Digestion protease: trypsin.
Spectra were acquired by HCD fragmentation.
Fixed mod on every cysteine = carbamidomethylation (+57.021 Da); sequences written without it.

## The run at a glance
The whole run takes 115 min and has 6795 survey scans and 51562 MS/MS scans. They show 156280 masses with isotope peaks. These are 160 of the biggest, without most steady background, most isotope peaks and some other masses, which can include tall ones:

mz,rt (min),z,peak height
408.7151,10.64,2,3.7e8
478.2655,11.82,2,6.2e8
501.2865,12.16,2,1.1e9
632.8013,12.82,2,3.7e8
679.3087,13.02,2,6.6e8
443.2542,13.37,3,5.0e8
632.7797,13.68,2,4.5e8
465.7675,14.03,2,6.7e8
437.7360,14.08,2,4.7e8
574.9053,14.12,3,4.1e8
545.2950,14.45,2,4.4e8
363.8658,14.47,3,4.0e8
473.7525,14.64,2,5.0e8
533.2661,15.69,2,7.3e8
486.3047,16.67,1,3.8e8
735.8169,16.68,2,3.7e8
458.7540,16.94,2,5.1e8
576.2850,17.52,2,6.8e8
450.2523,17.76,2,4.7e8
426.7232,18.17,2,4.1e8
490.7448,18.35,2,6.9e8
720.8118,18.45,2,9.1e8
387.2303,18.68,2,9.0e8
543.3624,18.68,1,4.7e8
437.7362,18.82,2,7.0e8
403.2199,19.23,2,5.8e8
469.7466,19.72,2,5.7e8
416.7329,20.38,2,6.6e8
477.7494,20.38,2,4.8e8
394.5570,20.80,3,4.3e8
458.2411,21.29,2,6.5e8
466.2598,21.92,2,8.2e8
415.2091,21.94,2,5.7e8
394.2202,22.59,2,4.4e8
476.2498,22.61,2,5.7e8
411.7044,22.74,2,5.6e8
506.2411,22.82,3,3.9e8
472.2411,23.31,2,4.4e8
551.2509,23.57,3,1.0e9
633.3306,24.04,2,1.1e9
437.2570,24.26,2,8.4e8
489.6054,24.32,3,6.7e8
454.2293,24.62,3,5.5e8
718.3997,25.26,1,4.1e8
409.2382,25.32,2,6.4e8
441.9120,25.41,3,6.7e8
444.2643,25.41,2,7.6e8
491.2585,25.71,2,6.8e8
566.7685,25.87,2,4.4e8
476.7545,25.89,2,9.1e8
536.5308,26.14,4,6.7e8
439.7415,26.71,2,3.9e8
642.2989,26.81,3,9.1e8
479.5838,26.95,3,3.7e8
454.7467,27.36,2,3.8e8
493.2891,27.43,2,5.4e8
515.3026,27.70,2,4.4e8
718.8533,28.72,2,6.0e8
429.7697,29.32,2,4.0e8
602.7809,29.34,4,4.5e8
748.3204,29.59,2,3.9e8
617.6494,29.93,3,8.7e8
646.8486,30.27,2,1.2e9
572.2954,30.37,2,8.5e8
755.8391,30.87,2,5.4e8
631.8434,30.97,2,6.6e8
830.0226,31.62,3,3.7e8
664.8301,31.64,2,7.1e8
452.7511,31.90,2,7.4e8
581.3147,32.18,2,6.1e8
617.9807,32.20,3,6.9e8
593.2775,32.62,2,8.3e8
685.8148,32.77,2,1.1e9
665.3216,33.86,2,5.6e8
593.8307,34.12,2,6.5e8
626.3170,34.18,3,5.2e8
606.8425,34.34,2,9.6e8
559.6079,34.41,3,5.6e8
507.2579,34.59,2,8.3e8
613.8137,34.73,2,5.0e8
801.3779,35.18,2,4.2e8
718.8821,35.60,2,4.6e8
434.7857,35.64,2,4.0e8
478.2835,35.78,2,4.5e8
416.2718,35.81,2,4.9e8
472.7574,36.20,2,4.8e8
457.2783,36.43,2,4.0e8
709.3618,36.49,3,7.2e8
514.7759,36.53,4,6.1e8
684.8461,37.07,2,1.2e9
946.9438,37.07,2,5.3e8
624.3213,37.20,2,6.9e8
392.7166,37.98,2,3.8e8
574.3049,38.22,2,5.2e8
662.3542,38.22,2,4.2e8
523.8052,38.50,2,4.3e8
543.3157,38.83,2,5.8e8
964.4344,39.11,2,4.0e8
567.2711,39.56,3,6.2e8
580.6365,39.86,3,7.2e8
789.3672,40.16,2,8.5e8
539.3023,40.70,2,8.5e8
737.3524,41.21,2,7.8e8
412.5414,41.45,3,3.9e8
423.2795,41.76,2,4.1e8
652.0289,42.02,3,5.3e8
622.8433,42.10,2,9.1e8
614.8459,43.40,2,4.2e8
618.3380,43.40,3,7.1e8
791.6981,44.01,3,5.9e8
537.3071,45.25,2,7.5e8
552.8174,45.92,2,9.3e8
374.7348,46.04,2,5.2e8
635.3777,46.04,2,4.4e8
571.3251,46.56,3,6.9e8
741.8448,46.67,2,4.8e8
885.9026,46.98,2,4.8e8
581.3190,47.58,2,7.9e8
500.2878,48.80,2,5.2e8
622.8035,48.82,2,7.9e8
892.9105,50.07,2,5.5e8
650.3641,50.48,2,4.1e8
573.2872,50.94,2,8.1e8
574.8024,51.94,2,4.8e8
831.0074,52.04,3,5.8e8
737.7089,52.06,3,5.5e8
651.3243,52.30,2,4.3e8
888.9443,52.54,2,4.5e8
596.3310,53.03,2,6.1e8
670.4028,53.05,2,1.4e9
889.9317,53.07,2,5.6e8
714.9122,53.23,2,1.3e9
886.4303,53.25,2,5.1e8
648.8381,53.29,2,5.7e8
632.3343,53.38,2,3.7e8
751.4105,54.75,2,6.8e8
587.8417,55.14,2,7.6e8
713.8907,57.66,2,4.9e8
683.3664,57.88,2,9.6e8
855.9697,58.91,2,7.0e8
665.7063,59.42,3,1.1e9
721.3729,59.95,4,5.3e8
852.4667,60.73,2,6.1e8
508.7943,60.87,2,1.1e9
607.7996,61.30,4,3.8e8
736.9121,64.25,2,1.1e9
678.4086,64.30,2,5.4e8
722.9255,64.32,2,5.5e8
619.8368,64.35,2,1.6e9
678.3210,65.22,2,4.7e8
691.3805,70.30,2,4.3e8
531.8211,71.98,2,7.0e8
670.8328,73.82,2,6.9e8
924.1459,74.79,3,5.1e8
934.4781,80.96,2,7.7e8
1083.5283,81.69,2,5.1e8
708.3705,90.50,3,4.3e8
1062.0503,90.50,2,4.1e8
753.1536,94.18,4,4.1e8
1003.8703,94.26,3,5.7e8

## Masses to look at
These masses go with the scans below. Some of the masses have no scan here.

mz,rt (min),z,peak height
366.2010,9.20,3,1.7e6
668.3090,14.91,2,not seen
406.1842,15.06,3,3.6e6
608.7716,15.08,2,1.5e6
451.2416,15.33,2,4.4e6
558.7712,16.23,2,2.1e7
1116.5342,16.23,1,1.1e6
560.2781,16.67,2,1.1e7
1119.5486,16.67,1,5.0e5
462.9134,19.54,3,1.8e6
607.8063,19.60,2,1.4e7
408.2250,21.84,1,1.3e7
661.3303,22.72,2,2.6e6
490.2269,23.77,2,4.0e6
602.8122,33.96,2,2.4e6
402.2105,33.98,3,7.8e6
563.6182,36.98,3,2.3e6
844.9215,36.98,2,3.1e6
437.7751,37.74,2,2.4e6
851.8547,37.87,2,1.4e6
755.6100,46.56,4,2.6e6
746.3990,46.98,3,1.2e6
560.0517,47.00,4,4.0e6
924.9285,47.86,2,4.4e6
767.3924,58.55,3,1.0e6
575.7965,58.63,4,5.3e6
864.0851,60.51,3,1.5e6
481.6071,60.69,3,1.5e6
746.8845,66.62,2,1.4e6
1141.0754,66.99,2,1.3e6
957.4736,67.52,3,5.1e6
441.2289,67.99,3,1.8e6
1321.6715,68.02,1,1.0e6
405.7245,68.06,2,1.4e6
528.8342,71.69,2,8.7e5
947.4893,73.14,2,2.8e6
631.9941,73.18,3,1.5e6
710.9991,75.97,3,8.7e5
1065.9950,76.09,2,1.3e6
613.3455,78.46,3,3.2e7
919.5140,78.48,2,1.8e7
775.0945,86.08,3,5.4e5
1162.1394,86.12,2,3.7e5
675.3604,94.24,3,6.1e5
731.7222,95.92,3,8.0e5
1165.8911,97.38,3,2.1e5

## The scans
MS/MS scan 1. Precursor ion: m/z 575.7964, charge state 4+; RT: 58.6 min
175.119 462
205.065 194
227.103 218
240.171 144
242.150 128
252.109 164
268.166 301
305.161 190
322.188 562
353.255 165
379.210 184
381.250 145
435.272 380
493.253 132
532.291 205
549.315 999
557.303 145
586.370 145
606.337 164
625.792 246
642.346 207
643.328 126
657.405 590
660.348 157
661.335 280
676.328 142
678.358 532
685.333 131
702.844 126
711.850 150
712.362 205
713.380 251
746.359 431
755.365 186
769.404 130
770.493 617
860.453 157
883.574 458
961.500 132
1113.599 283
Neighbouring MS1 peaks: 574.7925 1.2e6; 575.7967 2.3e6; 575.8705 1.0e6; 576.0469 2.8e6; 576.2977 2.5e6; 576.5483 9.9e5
Top candidate: LQHNLYWTHGTASLENLFR
How sure: 0.99
Ion assignments:
| m/z | ion |
|---|---|
| 175.12 | y1 |
| 322.19 | y2 |
| 435.27 | y3 |
| 549.32 | y4 |
| 678.36 | y5 |
| 242.15 | b2 |
| 379.21 | b3 |
| 493.25 | b4 |
| 606.34 | b5 |
| 769.40 | b6 |
| 676.33 | b11^2 |
| 711.85 | b12^2 |
| 755.37 | b13^2 |
| 305.16 | y2-NH3 |
| 532.29 | y4-NH3 |
| 660.35 | y5-H2O |
| 661.34 | y5-NH3 |
| 702.84 | b12-H2O^2 |
| 746.36 | b13-H2O^2 |
| 252.11 | int HN |

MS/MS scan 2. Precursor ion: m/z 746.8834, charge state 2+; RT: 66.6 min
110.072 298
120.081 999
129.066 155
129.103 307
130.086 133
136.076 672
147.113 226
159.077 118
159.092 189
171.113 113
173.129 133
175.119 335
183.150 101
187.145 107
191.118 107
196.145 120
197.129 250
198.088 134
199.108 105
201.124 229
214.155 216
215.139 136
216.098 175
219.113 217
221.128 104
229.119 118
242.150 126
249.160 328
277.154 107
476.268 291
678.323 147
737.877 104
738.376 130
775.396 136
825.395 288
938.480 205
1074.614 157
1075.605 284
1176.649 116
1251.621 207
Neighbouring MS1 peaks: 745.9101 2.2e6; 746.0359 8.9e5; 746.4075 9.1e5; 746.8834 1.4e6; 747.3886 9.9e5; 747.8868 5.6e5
Top candidate: QLANQLFSDLGMR
How sure: 0.99
Ion assignments:
| m/z | ion |
|---|---|
| 175.12 | y1 |
| 476.27 | y4 |
| 678.32 | y6 |
| 825.40 | y7 |
| 938.48 | y8 |
| 1251.62 | y11 |
| 242.15 | b2 |
| 214.16 | a2 |
| 737.88 | prec-H2O^2 |
| 738.38 | prec-NH3^2 |
| 120.08 | Imm-F |

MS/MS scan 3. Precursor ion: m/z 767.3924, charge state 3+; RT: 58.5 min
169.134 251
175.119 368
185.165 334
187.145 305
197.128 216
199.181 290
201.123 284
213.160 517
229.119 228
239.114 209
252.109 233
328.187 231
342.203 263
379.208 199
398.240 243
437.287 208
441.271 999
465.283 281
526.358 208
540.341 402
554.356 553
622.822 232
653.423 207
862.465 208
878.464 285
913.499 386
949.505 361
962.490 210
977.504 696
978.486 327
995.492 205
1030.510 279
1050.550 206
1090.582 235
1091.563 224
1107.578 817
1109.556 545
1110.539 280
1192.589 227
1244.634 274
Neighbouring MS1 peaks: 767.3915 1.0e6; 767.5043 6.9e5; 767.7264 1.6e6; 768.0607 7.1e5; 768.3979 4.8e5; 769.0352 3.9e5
Top candidate: LQHNLYWTHGTASLENLFR
How sure: 0.90
Ion assignments:
| m/z | ion |
|---|---|
| 175.12 | y1 |
| 878.46 | y7 |
| 949.51 | y8 |
| 1050.55 | y9 |
| 1107.58 | y10 |
| 1244.63 | y11 |
| 622.82 | y11^2 |
| 379.21 | b3 |

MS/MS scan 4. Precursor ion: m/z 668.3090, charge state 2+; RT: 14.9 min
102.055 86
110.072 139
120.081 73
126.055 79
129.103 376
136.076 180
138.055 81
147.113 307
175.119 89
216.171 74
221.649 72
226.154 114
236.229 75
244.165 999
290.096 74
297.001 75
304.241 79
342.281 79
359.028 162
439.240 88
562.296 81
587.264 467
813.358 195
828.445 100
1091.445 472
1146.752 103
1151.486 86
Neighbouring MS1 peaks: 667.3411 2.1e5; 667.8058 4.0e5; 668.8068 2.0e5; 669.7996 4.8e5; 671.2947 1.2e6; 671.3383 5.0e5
Top candidate: RPMSDPEYDPK isolated at M+1
How sure: 0.90
Ion assignments:
| m/z | ion |
|---|---|
| 147.11 | y1 |
| 244.17 | y2 |
| 587.26 | b5 |
| 813.36 | b7 |
| 1091.45 | b9 |
| 129.10 | y1-H2O |
| 226.15 | y2-H2O |
| 102.06 | Imm-E |
| 136.08 | Imm-Y |

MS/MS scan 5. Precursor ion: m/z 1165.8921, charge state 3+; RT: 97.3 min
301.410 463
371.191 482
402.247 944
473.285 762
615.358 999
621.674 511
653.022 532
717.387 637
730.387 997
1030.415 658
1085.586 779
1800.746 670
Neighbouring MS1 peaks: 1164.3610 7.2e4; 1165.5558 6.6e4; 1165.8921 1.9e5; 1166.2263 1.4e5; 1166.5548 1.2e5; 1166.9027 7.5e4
Top candidate: DSPEPEENNKDDVDILLDELEQNLDAAALNR isolated at M+1
How sure: 0.55
Alternatives: something else [0.45]
Ion assignments:
| m/z | ion |
|---|---|
| 402.25 | y3 |
| 473.29 | y4 |
| 615.36 | y6 |
| 730.39 | y7 |
| 371.19 | int LEQ |

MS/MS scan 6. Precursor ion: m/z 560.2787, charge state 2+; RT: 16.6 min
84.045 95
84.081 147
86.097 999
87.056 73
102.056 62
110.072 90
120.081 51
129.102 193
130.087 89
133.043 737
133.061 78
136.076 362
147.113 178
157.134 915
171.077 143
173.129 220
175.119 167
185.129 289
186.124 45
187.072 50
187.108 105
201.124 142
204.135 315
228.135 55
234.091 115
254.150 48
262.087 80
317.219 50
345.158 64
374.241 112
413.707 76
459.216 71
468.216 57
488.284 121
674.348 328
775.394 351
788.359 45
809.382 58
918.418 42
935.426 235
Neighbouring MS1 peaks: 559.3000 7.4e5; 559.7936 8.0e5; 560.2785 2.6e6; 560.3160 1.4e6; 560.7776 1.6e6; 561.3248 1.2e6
Top candidate: ALCTGENGIGK
How sure: 0.99
Ion assignments:
| m/z | ion |
|---|---|
| 147.11 | y1 |
| 204.14 | y2 |
| 317.22 | y3 |
| 374.24 | y4 |
| 488.28 | y5 |
| 674.35 | y7 |
| 775.39 | y8 |
| 935.43 | y9 |
| 468.22 | y9^2 |
| 185.13 | b2 |
| 345.16 | b3 |
| 129.10 | y1-H2O |
| 130.09 | y1-NH3 |
| 186.12 | y2-H2O |
| 187.11 | y2-NH3 |
| 459.22 | y9-H2O^2 |
| 157.13 | a2 |
| 187.07 | int GE |
| 228.14 | int GIG |
| 234.09 | int CT-CO |
| 262.09 | int CT |
| 84.05 | Imm-E-H2O |
| 84.08 | Imm-K-NH3 |
| 86.10 | Imm-L/I |
| 87.06 | Imm-N |
| 102.06 | Imm-E |
| 133.04 | Imm-C(cam) |

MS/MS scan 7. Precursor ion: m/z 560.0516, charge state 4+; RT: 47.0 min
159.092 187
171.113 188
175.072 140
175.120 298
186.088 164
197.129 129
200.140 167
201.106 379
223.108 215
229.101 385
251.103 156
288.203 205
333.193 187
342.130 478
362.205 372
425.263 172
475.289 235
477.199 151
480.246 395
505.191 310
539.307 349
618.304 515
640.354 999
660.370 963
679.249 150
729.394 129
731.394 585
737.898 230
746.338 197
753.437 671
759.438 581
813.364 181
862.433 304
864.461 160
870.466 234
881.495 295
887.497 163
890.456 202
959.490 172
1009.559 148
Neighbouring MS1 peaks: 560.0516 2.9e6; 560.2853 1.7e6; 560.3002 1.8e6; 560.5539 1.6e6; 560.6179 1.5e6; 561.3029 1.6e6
Top candidate: LGTSYLQHTLNQQLTNHIR
How sure: 0.99
Ion assignments:
| m/z | ion |
|---|---|
| 175.12 | y1 |
| 288.20 | y2 |
| 425.26 | y3 |
| 539.31 | y4 |
| 640.35 | y5 |
| 753.44 | y6 |
| 881.50 | y7 |
| 1009.56 | y8 |
| 737.90 | y12^2 |
| 171.11 | b2 |
| 660.37 | y11-H2O^2 |

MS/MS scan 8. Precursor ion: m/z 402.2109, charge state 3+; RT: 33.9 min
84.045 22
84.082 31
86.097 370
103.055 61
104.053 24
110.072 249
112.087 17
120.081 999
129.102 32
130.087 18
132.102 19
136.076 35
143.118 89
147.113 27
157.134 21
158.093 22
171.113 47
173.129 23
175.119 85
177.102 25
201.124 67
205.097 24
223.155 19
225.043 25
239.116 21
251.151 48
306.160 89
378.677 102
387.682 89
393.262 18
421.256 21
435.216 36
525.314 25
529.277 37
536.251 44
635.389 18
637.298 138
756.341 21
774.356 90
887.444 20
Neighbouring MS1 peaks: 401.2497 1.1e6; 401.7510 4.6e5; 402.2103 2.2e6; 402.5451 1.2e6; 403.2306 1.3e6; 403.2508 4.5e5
Top candidate: FGLLHTTEMR
How sure: 0.99
Ion assignments:
| m/z | ion |
|---|---|
| 175.12 | y1 |
| 306.16 | y2 |
| 536.25 | y4 |
| 637.30 | y5 |
| 774.36 | y6 |
| 387.68 | y6^2 |
| 887.44 | y7 |
| 529.28 | y9^2 |
| 205.10 | b2 |
| 158.09 | y1-NH3 |
| 756.34 | y6-H2O |
| 378.68 | y6-H2O^2 |
| 435.22 | y7-H2O^2 |
| 177.10 | a2 |
| 143.12 | int GL-CO |
| 171.11 | int GL |
| 223.16 | int LH-CO |
| 239.12 | int HT |
| 251.15 | int LH |
| 421.26 | int GLLH |
| 84.05 | Imm-E-H2O |
| 86.10 | Imm-L/I |
| 104.05 | Imm-M |
| 110.07 | Imm-H |
| 112.09 | Imm-R-NH3 |
| 120.08 | Imm-F |

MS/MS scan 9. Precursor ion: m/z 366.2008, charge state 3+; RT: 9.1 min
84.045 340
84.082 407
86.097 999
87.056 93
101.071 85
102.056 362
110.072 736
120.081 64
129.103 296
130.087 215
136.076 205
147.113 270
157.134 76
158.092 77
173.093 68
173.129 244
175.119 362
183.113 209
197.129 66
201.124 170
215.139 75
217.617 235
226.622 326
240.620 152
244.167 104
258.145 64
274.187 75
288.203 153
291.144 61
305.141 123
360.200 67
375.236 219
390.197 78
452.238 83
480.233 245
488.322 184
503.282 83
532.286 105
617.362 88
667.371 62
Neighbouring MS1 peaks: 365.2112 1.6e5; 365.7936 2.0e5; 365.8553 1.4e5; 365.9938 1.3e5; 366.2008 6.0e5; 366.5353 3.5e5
Top candidate: ERGHELTVR
How sure: 0.99
Ion assignments:
| m/z | ion |
|---|---|
| 175.12 | y1 |
| 274.19 | y2 |
| 375.24 | y3 |
| 488.32 | y4 |
| 617.36 | y5 |
| 480.23 | b4 |
| 240.62 | b4^2 |
| 305.14 | b5^2 |
| 158.09 | y1-NH3 |
| 102.06 | a1 |
| 452.24 | a4 |
| 360.20 | prec-H2O^3 |
| 173.13 | int TV-CO |
| 183.11 | int TV-H2O |
| 197.13 | int LT-H2O |
| 201.12 | int TV |
| 215.14 | int LT |
| 84.05 | Imm-E-H2O |
| 86.10 | Imm-L/I |
| 110.07 | Imm-H |

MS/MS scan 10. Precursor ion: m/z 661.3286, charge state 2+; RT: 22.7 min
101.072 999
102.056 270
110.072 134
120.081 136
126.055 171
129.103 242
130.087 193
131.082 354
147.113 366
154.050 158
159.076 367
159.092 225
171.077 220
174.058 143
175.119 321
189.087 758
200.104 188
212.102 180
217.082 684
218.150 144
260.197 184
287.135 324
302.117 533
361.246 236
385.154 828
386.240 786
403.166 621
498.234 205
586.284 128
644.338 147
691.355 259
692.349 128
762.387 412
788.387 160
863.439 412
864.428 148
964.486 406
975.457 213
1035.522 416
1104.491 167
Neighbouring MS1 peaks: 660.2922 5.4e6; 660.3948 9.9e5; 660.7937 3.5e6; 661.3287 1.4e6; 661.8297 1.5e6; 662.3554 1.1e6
Top candidate: SAQATTASWTAAR
How sure: 0.99
Ion assignments:
| m/z | ion |
|---|---|
| 175.12 | y1 |
| 691.36 | y6 |
| 762.39 | y7 |
| 863.44 | y8 |
| 964.49 | y9 |
| 1035.52 | y10 |
| 159.08 | b2 |
| 287.14 | b3 |
| 131.08 | a2 |
| 101.07 | Imm-Q |
| 159.09 | Imm-W |

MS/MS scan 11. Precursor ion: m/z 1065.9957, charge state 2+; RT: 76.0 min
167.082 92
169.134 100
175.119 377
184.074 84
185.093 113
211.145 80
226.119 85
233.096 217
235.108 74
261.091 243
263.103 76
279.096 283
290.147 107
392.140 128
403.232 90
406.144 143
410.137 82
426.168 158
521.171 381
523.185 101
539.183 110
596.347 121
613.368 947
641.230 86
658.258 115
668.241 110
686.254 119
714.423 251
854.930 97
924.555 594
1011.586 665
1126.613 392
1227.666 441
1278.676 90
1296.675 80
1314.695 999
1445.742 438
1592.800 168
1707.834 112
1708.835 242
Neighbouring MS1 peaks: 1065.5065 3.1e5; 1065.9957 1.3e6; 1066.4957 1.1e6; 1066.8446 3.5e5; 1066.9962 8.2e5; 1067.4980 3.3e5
Top candidate: EMYDFMSTDSPLTPIIDR
How sure: 0.99
Ion assignments:
| m/z | ion |
|---|---|
| 175.12 | y1 |
| 290.15 | y2 |
| 403.23 | y3 |
| 613.37 | y5 |
| 714.42 | y6 |
| 924.56 | y8 |
| 1011.59 | y9 |
| 1126.61 | y10 |
| 1227.67 | y11 |
| 1314.70 | y12 |
| 1445.74 | y13 |
| 1592.80 | y14 |
| 1707.83 | y15 |
| 261.09 | b2 |
| 539.18 | b4 |
| 686.25 | b5 |
| 596.35 | y5-NH3 |
| 1296.68 | y12-H2O |
| 406.14 | b3-H2O |
| 521.17 | b4-H2O |
| 668.24 | b5-H2O |
| 233.10 | a2 |
| 658.26 | a5 |
| 167.08 | int SP-H2O |
| 185.09 | int SP |
| 211.15 | int PL |
| 235.11 | int DF-CO |
| 263.10 | int DF |
| 279.10 | int YD |
| 410.14 | int MYD |
| 426.17 | int YDF |

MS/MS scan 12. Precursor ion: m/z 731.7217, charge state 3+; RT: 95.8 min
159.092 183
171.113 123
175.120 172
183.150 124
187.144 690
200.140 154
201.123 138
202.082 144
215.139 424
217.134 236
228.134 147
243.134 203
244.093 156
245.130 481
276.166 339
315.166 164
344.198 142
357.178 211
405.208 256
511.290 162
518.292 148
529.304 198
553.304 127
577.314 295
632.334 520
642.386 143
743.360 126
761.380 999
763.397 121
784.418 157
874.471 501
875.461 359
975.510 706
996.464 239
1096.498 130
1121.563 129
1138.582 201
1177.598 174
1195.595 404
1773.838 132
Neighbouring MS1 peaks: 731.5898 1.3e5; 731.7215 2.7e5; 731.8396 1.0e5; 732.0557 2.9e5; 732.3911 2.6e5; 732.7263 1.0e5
Top candidate: TLSNLIENLGYTIENIETR
How sure: 0.99
Ion assignments:
| m/z | ion |
|---|---|
| 175.12 | y1 |
| 276.17 | y2 |
| 405.21 | y3 |
| 518.29 | y4 |
| 632.33 | y5 |
| 761.38 | y6 |
| 874.47 | y7 |
| 975.51 | y8 |
| 1138.58 | y9 |
| 1195.60 | y10 |
| 215.14 | b2 |
| 529.30 | b5 |
| 642.39 | b6 |
| 743.36 | y6-H2O |
| 1121.56 | y9-NH3 |
| 1177.60 | y10-H2O |
| 511.29 | b5-H2O |
| 187.14 | a2 |
| 171.11 | int LG |
| 200.14 | int NL-CO |
| 201.12 | int LS |
| 202.08 | int SN |
| 228.13 | int NL |
| 243.13 | int IE |
| 244.09 | int EN |
| 315.17 | int LSN |
| 357.18 | int IEN |

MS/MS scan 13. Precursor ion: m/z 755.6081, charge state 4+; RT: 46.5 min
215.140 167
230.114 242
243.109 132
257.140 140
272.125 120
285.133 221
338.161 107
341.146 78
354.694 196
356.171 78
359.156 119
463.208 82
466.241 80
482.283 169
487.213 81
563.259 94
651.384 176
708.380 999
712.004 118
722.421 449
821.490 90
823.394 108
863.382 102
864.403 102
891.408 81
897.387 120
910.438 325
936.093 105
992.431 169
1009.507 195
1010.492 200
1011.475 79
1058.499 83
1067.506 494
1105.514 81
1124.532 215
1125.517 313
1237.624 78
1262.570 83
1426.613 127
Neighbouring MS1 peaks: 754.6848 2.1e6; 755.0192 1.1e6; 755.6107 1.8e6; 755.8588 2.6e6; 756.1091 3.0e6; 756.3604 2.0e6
Top candidate: SAAEATAGNLPGNGHSAFEIDVSDPEHVAR
How sure: 0.90
Ion assignments:
| m/z | ion |
|---|---|
| 482.28 | y4 |
| 708.38 | y6 |
| 354.69 | y6^2 |
| 910.44 | y8 |
| 1009.51 | y9 |
| 1124.53 | y10 |
| 1237.62 | y11 |
| 1067.51 | y20^2 |
| 712.00 | y20^3 |
| 230.11 | b3 |
| 359.16 | b4 |
| 1058.50 | y20-H2O^2 |
| 341.15 | b4-H2O |
| 243.11 | int AGN |
| 272.13 | int AAE |
| 463.21 | int PGNGH |

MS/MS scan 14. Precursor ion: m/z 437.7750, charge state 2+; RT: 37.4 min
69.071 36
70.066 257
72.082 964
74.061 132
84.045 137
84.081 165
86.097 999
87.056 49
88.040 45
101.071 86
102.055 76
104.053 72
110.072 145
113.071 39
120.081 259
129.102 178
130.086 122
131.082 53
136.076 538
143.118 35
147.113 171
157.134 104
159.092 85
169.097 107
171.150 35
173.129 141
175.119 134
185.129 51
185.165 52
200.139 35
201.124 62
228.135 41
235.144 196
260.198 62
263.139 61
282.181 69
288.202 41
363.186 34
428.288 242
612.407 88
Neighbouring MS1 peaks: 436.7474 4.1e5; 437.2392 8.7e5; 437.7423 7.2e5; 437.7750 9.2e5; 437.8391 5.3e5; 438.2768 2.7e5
Top candidate: VYAIPAIK
How sure: 0.95
Ion assignments:
| m/z | ion |
|---|---|
| 147.11 | y1 |
| 260.20 | y2 |
| 428.29 | y4 |
| 612.41 | y6 |
| 263.14 | b2 |
| 129.10 | y1-H2O |
| 130.09 | y1-NH3 |
| 235.14 | a2 |
| 157.13 | int AI-CO |
| 169.10 | int PA |
| 185.13 | int AI |
| 282.18 | int AIP |
| 70.07 | Imm-P |
| 72.08 | Imm-V |
| 84.08 | Imm-K-NH3 |
| 86.10 | Imm-L/I |
| 136.08 | Imm-Y |

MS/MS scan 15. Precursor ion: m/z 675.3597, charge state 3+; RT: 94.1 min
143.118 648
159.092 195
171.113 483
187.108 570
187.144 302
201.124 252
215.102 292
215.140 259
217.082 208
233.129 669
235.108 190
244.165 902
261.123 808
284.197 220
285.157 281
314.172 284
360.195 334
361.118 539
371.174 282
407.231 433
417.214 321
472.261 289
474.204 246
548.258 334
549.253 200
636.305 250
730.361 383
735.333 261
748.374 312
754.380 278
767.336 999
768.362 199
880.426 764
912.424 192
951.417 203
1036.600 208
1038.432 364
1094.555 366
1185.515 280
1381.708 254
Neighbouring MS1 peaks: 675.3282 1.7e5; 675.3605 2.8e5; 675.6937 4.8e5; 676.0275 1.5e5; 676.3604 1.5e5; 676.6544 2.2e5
Top candidate: GLLPYVGMVTIIMNDYPK
How sure: 0.99
Ion assignments:
| m/z | ion |
|---|---|
| 244.17 | y2 |
| 407.23 | y3 |
| 636.31 | y5 |
| 767.34 | y6 |
| 880.43 | y7 |
| 1094.56 | y9 |
| 1381.71 | y12 |
| 171.11 | b2 |
| 284.20 | b3 |
| 143.12 | a2 |
| 360.20 | int PYV |
| 361.12 | int MND |
| 417.21 | int PYVG |
| 472.26 | int IIMN |
| 474.20 | int IMND |
| 548.26 | int PYVGM |

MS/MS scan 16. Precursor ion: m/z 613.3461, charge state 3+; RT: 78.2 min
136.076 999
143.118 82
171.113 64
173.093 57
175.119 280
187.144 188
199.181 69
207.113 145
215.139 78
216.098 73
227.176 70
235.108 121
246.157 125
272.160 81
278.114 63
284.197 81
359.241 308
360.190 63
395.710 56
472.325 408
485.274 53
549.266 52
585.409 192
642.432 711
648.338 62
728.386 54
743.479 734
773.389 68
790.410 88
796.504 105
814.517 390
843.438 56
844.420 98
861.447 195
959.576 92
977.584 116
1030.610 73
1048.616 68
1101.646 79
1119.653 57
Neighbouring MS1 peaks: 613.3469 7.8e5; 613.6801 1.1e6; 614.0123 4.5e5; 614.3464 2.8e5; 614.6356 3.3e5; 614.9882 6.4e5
Top candidate: VGLTNYAAAYATGLLLAR
How sure: 0.99
Ion assignments:
| m/z | ion |
|---|---|
| 175.12 | y1 |
| 246.16 | y2 |
| 359.24 | y3 |
| 472.33 | y4 |
| 585.41 | y5 |
| 642.43 | y6 |
| 743.48 | y7 |
| 814.52 | y8 |
| 977.58 | y9 |
| 1048.62 | y10 |
| 1119.65 | y11 |
| 485.27 | b5 |
| 648.34 | b6 |
| 790.41 | b8 |
| 861.45 | b9 |
| 796.50 | y8-H2O |
| 959.58 | y9-H2O |
| 1030.61 | y10-H2O |
| 1101.65 | y11-H2O |
| 773.39 | b8-NH3 |
| 843.44 | b9-H2O |
| 844.42 | b9-NH3 |
| 143.12 | int GL-CO |
| 171.11 | int GL |
| 173.09 | int AT |
| 187.14 | int LT-CO |
| 199.18 | int LL-CO |
| 207.11 | int YA-CO |
| 215.14 | int LT |
| 216.10 | int TN |
| 227.18 | int LL |
| 235.11 | int YA |
| 272.16 | int GLT |
| 278.11 | int NY |
| 284.20 | int GLL |
| 136.08 | Imm-Y |

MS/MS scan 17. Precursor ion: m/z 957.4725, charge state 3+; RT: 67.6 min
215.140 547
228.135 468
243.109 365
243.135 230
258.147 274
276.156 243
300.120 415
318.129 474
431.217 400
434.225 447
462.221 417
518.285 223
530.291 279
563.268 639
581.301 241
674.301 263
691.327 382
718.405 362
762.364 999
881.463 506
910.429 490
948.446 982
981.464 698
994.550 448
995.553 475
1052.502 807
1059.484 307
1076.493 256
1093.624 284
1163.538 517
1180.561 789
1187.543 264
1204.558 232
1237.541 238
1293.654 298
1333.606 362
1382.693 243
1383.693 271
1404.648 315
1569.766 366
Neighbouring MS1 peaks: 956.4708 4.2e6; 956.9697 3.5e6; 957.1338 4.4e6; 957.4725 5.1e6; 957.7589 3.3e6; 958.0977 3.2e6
Top candidate: VQSSLDTQETLMNQIQAANNTFTGEK isolated at M+2
How sure: 0.85
Alternatives: something else [0.15]
Ion assignments:
| m/z | ion |
|---|---|
| 276.16 | y2 |
| 434.23 | y4 |
| 910.43 | y8 |
| 981.46 | y9 |
| 1052.50 | y10 |
| 1180.56 | y11 |
| 1293.65 | y12 |
| 228.14 | b2 |
| 258.15 | y2-H2O |
| 1163.54 | y11-NH3 |

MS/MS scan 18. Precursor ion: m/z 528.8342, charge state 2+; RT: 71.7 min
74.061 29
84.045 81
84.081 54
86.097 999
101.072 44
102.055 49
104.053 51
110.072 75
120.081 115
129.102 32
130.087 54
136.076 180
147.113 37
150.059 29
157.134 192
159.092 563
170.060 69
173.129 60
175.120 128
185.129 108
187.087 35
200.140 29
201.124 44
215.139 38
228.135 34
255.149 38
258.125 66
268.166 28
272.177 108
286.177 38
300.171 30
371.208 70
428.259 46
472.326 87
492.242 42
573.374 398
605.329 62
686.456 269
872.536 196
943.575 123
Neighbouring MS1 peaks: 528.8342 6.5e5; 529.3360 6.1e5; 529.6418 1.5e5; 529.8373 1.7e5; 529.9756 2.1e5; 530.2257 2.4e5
Top candidate: IAWLTALIR
How sure: 0.99
Ion assignments:
| m/z | ion |
|---|---|
| 175.12 | y1 |
| 472.33 | y4 |
| 573.37 | y5 |
| 686.46 | y6 |
| 872.54 | y7 |
| 943.58 | y8 |
| 185.13 | b2 |
| 371.21 | b3 |
| 428.26 | y7-NH3^2 |
| 157.13 | a2 |
| 215.14 | int LT |
| 258.13 | int AW |
| 268.17 | int LTA-H2O |
| 272.18 | int WL-CO |
| 286.18 | int LTA |
| 300.17 | int WL |
| 74.06 | Imm-T |
| 86.10 | Imm-L/I |
| 159.09 | Imm-W |

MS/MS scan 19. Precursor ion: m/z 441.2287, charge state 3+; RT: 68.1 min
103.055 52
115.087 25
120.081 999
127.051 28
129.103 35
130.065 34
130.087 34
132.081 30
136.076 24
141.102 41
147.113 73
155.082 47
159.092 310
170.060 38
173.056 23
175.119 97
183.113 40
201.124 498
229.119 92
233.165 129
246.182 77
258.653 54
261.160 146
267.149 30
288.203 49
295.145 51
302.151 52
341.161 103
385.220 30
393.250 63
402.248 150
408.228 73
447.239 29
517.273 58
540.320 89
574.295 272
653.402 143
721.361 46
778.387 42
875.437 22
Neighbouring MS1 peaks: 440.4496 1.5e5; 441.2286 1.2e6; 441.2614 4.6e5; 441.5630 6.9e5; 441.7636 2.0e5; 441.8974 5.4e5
Top candidate: FLWPGFGDNIR
How sure: 0.99
Ion assignments:
| m/z | ion |
|---|---|
| 175.12 | y1 |
| 288.20 | y2 |
| 402.25 | y3 |
| 517.27 | y4 |
| 574.30 | y5 |
| 721.36 | y6 |
| 778.39 | y7 |
| 875.44 | y8 |
| 261.16 | b2 |
| 447.24 | b3 |
| 385.22 | y3-NH3 |
| 233.17 | a2 |
| 155.08 | int PG |
| 173.06 | int GD |
| 302.15 | int PGF |
| 341.16 | int WPG |
| 120.08 | Imm-F |
| 159.09 | Imm-W |

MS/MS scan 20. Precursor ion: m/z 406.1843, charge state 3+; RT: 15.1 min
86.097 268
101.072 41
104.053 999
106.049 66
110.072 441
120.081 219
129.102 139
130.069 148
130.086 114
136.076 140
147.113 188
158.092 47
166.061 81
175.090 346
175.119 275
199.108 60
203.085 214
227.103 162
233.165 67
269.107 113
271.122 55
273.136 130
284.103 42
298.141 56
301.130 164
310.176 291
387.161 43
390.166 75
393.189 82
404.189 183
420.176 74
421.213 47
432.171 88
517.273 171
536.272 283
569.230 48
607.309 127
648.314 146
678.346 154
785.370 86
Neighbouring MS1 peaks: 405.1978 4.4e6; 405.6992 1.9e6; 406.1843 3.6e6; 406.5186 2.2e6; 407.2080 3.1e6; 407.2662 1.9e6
Top candidate: MHYHMINDR
How sure: 0.99
Ion assignments:
| m/z | ion |
|---|---|
| 175.12 | y1 |
| 404.19 | y3 |
| 517.27 | y4 |
| 648.31 | y5 |
| 785.37 | y6 |
| 393.19 | y6^2 |
| 269.11 | b2 |
| 432.17 | b3 |
| 569.23 | b4 |
| 158.09 | y1-NH3 |
| 387.16 | y3-NH3 |
| 273.14 | int HY-CO |
| 301.13 | int HY |
| 86.10 | Imm-L/I |
| 104.05 | Imm-M |
| 110.07 | Imm-H |
| 136.08 | Imm-Y |

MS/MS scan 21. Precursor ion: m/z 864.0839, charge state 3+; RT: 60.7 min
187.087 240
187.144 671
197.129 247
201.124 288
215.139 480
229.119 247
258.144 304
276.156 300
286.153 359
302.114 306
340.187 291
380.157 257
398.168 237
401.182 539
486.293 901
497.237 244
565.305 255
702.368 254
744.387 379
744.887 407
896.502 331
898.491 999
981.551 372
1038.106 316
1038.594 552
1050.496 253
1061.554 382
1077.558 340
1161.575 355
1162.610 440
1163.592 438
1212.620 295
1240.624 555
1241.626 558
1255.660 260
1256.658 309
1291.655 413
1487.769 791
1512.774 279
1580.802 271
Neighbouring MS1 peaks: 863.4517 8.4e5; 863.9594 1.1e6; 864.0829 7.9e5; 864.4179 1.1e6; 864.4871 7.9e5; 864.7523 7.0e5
Top candidate: VWDLNMESQPVETYPVHNYLR
How sure: 0.90
Ion assignments:
| m/z | ion |
|---|---|
| 565.31 | y4 |
| 702.37 | y5 |
| 898.49 | y7 |
| 1061.55 | y8 |
| 1162.61 | y9 |
| 1291.66 | y10 |
| 1487.77 | y12 |
| 744.39 | y12^2 |
| 286.15 | b2 |
| 401.18 | b3 |
| 744.89 | y12^2 iso1 |

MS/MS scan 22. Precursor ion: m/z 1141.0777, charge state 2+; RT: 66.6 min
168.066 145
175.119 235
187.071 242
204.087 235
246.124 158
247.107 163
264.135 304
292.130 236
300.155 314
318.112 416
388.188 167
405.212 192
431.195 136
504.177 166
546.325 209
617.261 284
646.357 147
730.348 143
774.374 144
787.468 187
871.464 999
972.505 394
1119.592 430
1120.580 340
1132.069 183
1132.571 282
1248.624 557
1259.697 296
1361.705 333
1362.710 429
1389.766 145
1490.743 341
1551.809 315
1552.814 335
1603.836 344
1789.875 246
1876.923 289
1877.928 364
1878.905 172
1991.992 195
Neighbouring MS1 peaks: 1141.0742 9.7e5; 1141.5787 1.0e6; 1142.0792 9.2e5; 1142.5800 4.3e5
Top candidate: QYLSGELELEFTPQGTLAER
How sure: 0.99
Ion assignments:
| m/z | ion |
|---|---|
| 175.12 | y1 |
| 646.36 | y6 |
| 871.46 | y8 |
| 972.51 | y9 |
| 1119.59 | y10 |
| 1248.62 | y11 |
| 1361.71 | y12 |
| 1490.74 | y13 |
| 1603.84 | y14 |
| 1789.88 | y16 |
| 1876.92 | y17 |
| 292.13 | b2 |
| 405.21 | b3 |
| 388.19 | b3-NH3 |
| 774.37 | b7-NH3 |
| 264.14 | a2 |
| 1132.07 | prec-H2O^2 |
| 1132.57 | prec-NH3^2 |
| 187.07 | int GE |
| 300.16 | int GEL |
| 1362.71 | y12 iso1 |
| 1877.93 | y17 iso1 |

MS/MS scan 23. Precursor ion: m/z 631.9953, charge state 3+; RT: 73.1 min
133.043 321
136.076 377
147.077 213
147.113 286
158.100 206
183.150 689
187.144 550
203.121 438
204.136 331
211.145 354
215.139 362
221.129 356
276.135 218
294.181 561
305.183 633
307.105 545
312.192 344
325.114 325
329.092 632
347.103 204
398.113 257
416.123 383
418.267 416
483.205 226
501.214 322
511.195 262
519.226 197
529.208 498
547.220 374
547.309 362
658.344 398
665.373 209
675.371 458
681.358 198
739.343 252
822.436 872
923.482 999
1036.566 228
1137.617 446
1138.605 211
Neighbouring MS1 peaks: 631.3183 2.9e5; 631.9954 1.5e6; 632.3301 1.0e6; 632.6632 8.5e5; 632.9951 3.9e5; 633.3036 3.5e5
Top candidate: EGCSIPITLTFQELTGK
How sure: 0.99
Ion assignments:
| m/z | ion |
|---|---|
| 147.11 | y1 |
| 204.14 | y2 |
| 305.18 | y3 |
| 418.27 | y4 |
| 547.31 | y5 |
| 675.37 | y6 |
| 822.44 | y7 |
| 923.48 | y8 |
| 1036.57 | y9 |
| 1137.62 | y10 |
| 347.10 | b3 |
| 547.22 | b5 |
| 658.34 | y6-NH3 |
| 665.37 | y12-H2O^2 |
| 329.09 | b3-H2O |
| 416.12 | b4-H2O |
| 529.21 | b5-H2O |
| 739.34 | b7-H2O |
| 519.23 | a5 |
| 183.15 | int IP-CO |
| 187.14 | int IT-CO |
| 211.15 | int IP |
| 215.14 | int IT |
| 276.14 | int FQ |
| 294.18 | int PIT-H2O |
| 312.19 | int PIT |
| 133.04 | Imm-C(cam) |

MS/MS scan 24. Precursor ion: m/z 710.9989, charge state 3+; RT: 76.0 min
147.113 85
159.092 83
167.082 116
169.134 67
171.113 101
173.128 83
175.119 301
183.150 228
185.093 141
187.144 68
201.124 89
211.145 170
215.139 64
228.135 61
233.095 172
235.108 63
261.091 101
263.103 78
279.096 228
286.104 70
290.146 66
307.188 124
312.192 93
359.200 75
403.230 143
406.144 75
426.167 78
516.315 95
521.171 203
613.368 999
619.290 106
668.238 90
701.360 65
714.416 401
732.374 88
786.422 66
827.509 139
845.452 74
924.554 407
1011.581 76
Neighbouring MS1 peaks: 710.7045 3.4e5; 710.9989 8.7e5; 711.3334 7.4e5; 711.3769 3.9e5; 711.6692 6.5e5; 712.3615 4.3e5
Same neutral mass as scan 11, in a different charge state and at about the same time. Shared peaks include that scan's b2, y1, y2, y3, y5, y6, y8 and y9.
Top candidate: EMYDFMSTDSPLTPIIDR
How sure: 0.99
Ion assignments:
| m/z | ion |
|---|---|
| 175.12 | y1 |
| 290.15 | y2 |
| 403.23 | y3 |
| 516.32 | y4 |
| 613.37 | y5 |
| 307.19 | y5^2 |
| 714.42 | y6 |
| 924.55 | y8 |
| 1011.58 | y9 |
| 261.09 | b2 |
| 406.14 | b3-H2O |
| 521.17 | b4-H2O |
| 668.24 | b5-H2O |
| 233.10 | a2 |
| 167.08 | int SP-H2O |
| 183.15 | int PL-CO |
| 185.09 | int SP |
| 187.14 | int LT-CO |
| 211.15 | int PL |
| 215.14 | int LT |
| 235.11 | int DF-CO |
| 263.10 | int DF |
| 279.10 | int YD |
| 312.19 | int PLT |
| 426.17 | int YDF |

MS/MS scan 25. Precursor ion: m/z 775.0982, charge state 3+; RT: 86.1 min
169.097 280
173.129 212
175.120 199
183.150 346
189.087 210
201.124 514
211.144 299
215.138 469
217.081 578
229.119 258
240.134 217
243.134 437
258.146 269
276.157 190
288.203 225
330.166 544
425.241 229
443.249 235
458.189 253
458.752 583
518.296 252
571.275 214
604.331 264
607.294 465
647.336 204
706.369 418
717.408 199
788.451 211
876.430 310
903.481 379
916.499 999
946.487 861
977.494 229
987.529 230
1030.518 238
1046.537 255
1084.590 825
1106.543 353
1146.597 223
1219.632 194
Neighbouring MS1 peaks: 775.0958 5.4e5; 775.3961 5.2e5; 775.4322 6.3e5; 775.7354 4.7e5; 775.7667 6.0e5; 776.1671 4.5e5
Top candidate: ELISLINDLDLPAPLVTTEEK
How sure: 0.90
Ion assignments:
| m/z | ion |
|---|---|
| 276.16 | y2 |
| 607.29 | y5 |
| 706.37 | y6 |
| 916.50 | y8 |
| 458.75 | y8^2 |
| 987.53 | y9 |
| 1084.59 | y10 |
| 243.13 | b2 |
| 443.25 | b4 |
| 258.15 | y2-H2O |
| 425.24 | b4-H2O |
| 215.14 | a2 |
| 458.19 | int NDLD |
Probably co-isolated: IPTVFSAEGQFSLGLEETELR, 3+, precursor 775.07. Ions: y1 175.12, b2 211.14, y2 288.20, y4 518.30, y5 647.34, y8 946.49, b10 1030.52, y10 1146.60

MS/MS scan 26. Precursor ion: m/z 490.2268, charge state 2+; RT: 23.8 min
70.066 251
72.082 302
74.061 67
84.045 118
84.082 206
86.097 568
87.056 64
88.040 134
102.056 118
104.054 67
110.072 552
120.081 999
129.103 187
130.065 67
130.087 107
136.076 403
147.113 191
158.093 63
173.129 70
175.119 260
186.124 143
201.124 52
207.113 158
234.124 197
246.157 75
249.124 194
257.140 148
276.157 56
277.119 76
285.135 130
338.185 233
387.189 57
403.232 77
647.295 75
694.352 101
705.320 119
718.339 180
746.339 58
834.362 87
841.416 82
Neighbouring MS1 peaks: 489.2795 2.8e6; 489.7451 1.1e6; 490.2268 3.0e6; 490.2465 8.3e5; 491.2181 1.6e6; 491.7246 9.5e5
Top candidate: NFAEDVER
How sure: 0.98
Ion assignments:
| m/z | ion |
|---|---|
| 175.12 | y1 |
| 403.23 | y3 |
| 647.30 | y5 |
| 718.34 | y6 |
| 158.09 | y1-NH3 |
| 87.06 | a1 |
| 234.12 | a2 |
| 72.08 | Imm-V |
| 84.05 | Imm-E-H2O |
| 88.04 | Imm-D |
| 102.06 | Imm-E |
| 120.08 | Imm-F |

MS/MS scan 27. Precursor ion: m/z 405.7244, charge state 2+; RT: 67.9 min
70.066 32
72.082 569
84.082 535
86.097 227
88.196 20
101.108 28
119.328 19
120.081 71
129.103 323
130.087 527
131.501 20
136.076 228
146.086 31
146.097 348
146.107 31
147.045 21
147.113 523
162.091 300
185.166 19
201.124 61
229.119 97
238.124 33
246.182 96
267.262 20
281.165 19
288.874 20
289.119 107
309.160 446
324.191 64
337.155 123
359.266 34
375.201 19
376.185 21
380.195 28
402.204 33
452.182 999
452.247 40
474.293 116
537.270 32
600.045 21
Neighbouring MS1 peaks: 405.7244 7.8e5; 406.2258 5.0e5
Top candidate: YNSSLVK
How sure: 0.80
Alternatives: something else [0.20]
Ion assignments:
| m/z | ion |
|---|---|
| 147.11 | y1 |
| 246.18 | y2 |
| 359.27 | y3 |
| 324.19 | y6^2 |
| 452.18 | b4 |
| 129.10 | y1-H2O |
| 130.09 | y1-NH3 |
| 337.16 | a3 |
| 201.12 | int SL |
| 72.08 | Imm-V |
| 84.08 | Imm-K-NH3 |
| 86.10 | Imm-L/I |
| 101.11 | Imm-K |
| 136.08 | Imm-Y |

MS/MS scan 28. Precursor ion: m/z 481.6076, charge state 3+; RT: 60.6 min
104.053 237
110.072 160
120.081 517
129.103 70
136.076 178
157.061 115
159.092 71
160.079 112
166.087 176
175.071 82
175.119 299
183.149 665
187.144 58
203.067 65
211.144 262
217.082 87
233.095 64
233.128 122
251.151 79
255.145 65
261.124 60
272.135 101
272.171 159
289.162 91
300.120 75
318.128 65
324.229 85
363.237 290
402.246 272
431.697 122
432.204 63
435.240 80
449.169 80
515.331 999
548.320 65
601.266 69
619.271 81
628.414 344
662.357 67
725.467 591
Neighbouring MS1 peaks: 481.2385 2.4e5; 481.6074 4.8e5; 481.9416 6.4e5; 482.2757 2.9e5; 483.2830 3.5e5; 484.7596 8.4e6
Top candidate: MTDTIGVPILLNR
How sure: 0.99
Ion assignments:
| m/z | ion |
|---|---|
| 175.12 | y1 |
| 289.16 | y2 |
| 402.25 | y3 |
| 515.33 | y4 |
| 628.41 | y5 |
| 725.47 | y6 |
| 363.24 | y6^2 |
| 233.10 | b2 |
| 449.17 | b4 |
| 619.27 | b6 |
| 272.14 | y2-NH3 |
| 601.27 | b6-H2O |
| 183.15 | int PI-CO |
| 211.14 | int PI |
| 217.08 | int TD |
| 300.12 | int TDT-H2O |
| 318.13 | int TDT |
| 324.23 | int PIL |
| 104.05 | Imm-M |

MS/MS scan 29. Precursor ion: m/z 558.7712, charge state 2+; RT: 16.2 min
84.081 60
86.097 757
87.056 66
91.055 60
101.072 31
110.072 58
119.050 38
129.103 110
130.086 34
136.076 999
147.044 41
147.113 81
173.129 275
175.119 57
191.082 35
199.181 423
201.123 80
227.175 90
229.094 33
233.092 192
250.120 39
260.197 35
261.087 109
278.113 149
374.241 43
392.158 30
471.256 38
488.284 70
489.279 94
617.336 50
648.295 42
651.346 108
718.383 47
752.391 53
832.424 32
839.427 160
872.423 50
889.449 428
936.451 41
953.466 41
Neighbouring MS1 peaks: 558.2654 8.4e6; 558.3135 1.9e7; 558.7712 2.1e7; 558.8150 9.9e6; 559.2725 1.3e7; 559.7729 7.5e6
Top candidate: YNSTYNNLK
How sure: 0.99
Ion assignments:
| m/z | ion |
|---|---|
| 147.11 | y1 |
| 260.20 | y2 |
| 374.24 | y3 |
| 488.28 | y4 |
| 651.35 | y5 |
| 752.39 | y6 |
| 839.43 | y7 |
| 953.47 | y8 |
| 278.11 | b2 |
| 129.10 | y1-H2O |
| 130.09 | y1-NH3 |
| 471.26 | y4-NH3 |
| 936.45 | y8-NH3 |
| 261.09 | b2-NH3 |
| 250.12 | a2 |
| 229.09 | int NN |
| 392.16 | int YNN |
| 84.08 | Imm-K-NH3 |
| 86.10 | Imm-L/I |
| 87.06 | Imm-N |
| 136.08 | Imm-Y |

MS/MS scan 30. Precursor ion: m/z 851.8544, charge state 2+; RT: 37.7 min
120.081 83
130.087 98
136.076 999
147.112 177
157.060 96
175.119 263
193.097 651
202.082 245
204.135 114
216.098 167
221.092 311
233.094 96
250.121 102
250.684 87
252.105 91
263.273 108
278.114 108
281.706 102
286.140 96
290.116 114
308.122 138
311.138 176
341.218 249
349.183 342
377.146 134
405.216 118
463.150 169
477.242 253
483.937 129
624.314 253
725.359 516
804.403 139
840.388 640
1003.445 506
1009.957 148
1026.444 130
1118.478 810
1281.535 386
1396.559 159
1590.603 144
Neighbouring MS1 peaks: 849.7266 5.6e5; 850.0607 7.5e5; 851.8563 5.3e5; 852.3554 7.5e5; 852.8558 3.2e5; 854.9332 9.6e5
Top candidate: GYSNYDYDTFQSSR
How sure: 0.99
Ion assignments:
| m/z | ion |
|---|---|
| 175.12 | y1 |
| 349.18 | y3 |
| 477.24 | y4 |
| 624.31 | y5 |
| 725.36 | y6 |
| 840.39 | y7 |
| 1003.45 | y8 |
| 1118.48 | y9 |
| 1281.54 | y10 |
| 221.09 | b2 |
| 308.12 | b3 |
| 290.12 | b3-H2O |
| 193.10 | a2 |
| 202.08 | int SN |
| 216.10 | int QS |
| 250.12 | int NY-CO |
| 278.11 | int NY |
| 120.08 | Imm-F |
| 136.08 | Imm-Y |

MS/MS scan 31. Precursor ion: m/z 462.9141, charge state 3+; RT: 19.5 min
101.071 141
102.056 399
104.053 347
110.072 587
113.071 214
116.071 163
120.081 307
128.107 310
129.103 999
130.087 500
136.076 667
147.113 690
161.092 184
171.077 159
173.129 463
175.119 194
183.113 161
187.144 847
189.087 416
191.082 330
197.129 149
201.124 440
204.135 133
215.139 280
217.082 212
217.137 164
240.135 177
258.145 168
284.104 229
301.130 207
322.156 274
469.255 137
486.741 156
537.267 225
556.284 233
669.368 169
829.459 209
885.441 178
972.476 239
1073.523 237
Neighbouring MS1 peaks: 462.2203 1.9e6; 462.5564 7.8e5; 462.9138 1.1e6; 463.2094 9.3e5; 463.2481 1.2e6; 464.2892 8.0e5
Top candidate: VTITSSELSHQGK
How sure: 0.99
Ion assignments:
| m/z | ion |
|---|---|
| 147.11 | y1 |
| 204.14 | y2 |
| 469.26 | y4 |
| 556.28 | y5 |
| 669.37 | y6 |
| 885.44 | y8 |
| 972.48 | y9 |
| 486.74 | y9^2 |
| 1073.52 | y10 |
| 537.27 | y10^2 |
| 201.12 | b2 |
| 129.10 | y1-H2O |
| 130.09 | y1-NH3 |
| 183.11 | b2-H2O |
| 173.13 | a2 |
| 101.07 | Imm-Q |
| 102.06 | Imm-E |
| 110.07 | Imm-H |

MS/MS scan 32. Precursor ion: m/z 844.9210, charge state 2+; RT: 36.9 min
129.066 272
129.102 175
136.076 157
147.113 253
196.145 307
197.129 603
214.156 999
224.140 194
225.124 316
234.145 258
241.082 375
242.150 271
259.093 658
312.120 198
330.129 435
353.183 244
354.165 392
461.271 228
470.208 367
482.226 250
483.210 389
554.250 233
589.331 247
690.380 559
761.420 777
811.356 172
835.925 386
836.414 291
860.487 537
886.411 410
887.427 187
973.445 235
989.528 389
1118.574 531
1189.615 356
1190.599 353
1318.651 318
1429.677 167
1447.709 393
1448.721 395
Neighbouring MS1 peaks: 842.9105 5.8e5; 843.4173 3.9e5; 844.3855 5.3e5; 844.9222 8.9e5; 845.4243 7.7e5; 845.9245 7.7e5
Top candidate: QIEEAEEVATQNLSK
How sure: 0.99
Ion assignments:
| m/z | ion |
|---|---|
| 147.11 | y1 |
| 234.15 | y2 |
| 461.27 | y4 |
| 589.33 | y5 |
| 690.38 | y6 |
| 761.42 | y7 |
| 860.49 | y8 |
| 989.53 | y9 |
| 1118.57 | y10 |
| 1189.62 | y11 |
| 1318.65 | y12 |
| 1447.71 | y13 |
| 242.15 | b2 |
| 129.10 | y1-H2O |
| 1429.68 | y13-H2O |
| 224.14 | b2-H2O |
| 225.12 | b2-NH3 |
| 353.18 | b3-H2O |
| 354.17 | b3-NH3 |
| 482.23 | b4-H2O |
| 483.21 | b4-NH3 |
| 554.25 | b5-NH3 |
| 811.36 | b7-H2O |
| 214.16 | a2 |
| 835.93 | prec-H2O^2 |
| 836.41 | prec-NH3^2 |
| 241.08 | int EE-H2O |
| 259.09 | int EE |
| 312.12 | int EEA-H2O |
| 330.13 | int EEA |
| 1448.72 | y13 iso1 |

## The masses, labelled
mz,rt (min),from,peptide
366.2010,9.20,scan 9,ERGHELTVR
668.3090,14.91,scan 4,RPMSDPEYDPK isolated at M+1
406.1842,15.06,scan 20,MHYHMINDR
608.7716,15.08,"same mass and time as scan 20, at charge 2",MHYHMINDR
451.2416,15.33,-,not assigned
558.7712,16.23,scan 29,YNSTYNNLK
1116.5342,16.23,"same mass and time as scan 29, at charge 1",YNSTYNNLK
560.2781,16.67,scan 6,ALCTGENGIGK
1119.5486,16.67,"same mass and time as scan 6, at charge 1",ALCTGENGIGK
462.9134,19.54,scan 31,VTITSSELSHQGK
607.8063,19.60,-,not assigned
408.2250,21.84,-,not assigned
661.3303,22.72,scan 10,SAQATTASWTAAR
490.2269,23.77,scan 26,NFAEDVER
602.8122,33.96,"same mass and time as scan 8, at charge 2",FGLLHTTEMR
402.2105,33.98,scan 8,FGLLHTTEMR
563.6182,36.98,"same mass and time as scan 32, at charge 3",QIEEAEEVATQNLSK
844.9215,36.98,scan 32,QIEEAEEVATQNLSK
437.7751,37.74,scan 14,VYAIPAIK
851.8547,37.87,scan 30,GYSNYDYDTFQSSR
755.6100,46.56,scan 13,SAAEATAGNLPGNGHSAFEIDVSDPEHVAR
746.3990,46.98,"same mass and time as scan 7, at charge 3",LGTSYLQHTLNQQLTNHIR
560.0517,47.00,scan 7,LGTSYLQHTLNQQLTNHIR
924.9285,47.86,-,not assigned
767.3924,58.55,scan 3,LQHNLYWTHGTASLENLFR
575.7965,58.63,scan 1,LQHNLYWTHGTASLENLFR
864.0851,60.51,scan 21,VWDLNMESQPVETYPVHNYLR
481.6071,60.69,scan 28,MTDTIGVPILLNR
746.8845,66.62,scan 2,QLANQLFSDLGMR
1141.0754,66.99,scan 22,QYLSGELELEFTPQGTLAER
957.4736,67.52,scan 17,VQSSLDTQETLMNQIQAANNTFTGEK isolated at M+2
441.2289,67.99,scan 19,FLWPGFGDNIR
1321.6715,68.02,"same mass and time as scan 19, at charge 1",FLWPGFGDNIR
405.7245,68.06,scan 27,YNSSLVK (uncertain)
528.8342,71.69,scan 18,IAWLTALIR
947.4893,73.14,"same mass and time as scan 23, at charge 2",EGCSIPITLTFQELTGK
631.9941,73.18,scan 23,EGCSIPITLTFQELTGK
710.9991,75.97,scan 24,EMYDFMSTDSPLTPIIDR
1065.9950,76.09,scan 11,EMYDFMSTDSPLTPIIDR
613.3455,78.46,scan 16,VGLTNYAAAYATGLLLAR
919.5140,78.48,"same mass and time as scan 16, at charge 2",VGLTNYAAAYATGLLLAR
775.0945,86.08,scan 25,ELISLINDLDLPAPLVTTEEK
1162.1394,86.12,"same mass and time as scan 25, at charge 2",ELISLINDLDLPAPLVTTEEK
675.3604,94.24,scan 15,GLLPYVGMVTIIMNDYPK
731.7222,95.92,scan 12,TLSNLIENLGYTIENIETR
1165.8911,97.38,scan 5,DSPEPEENNKDDVDILLDELEQNLDAAALNR isolated at M+1 (uncertain)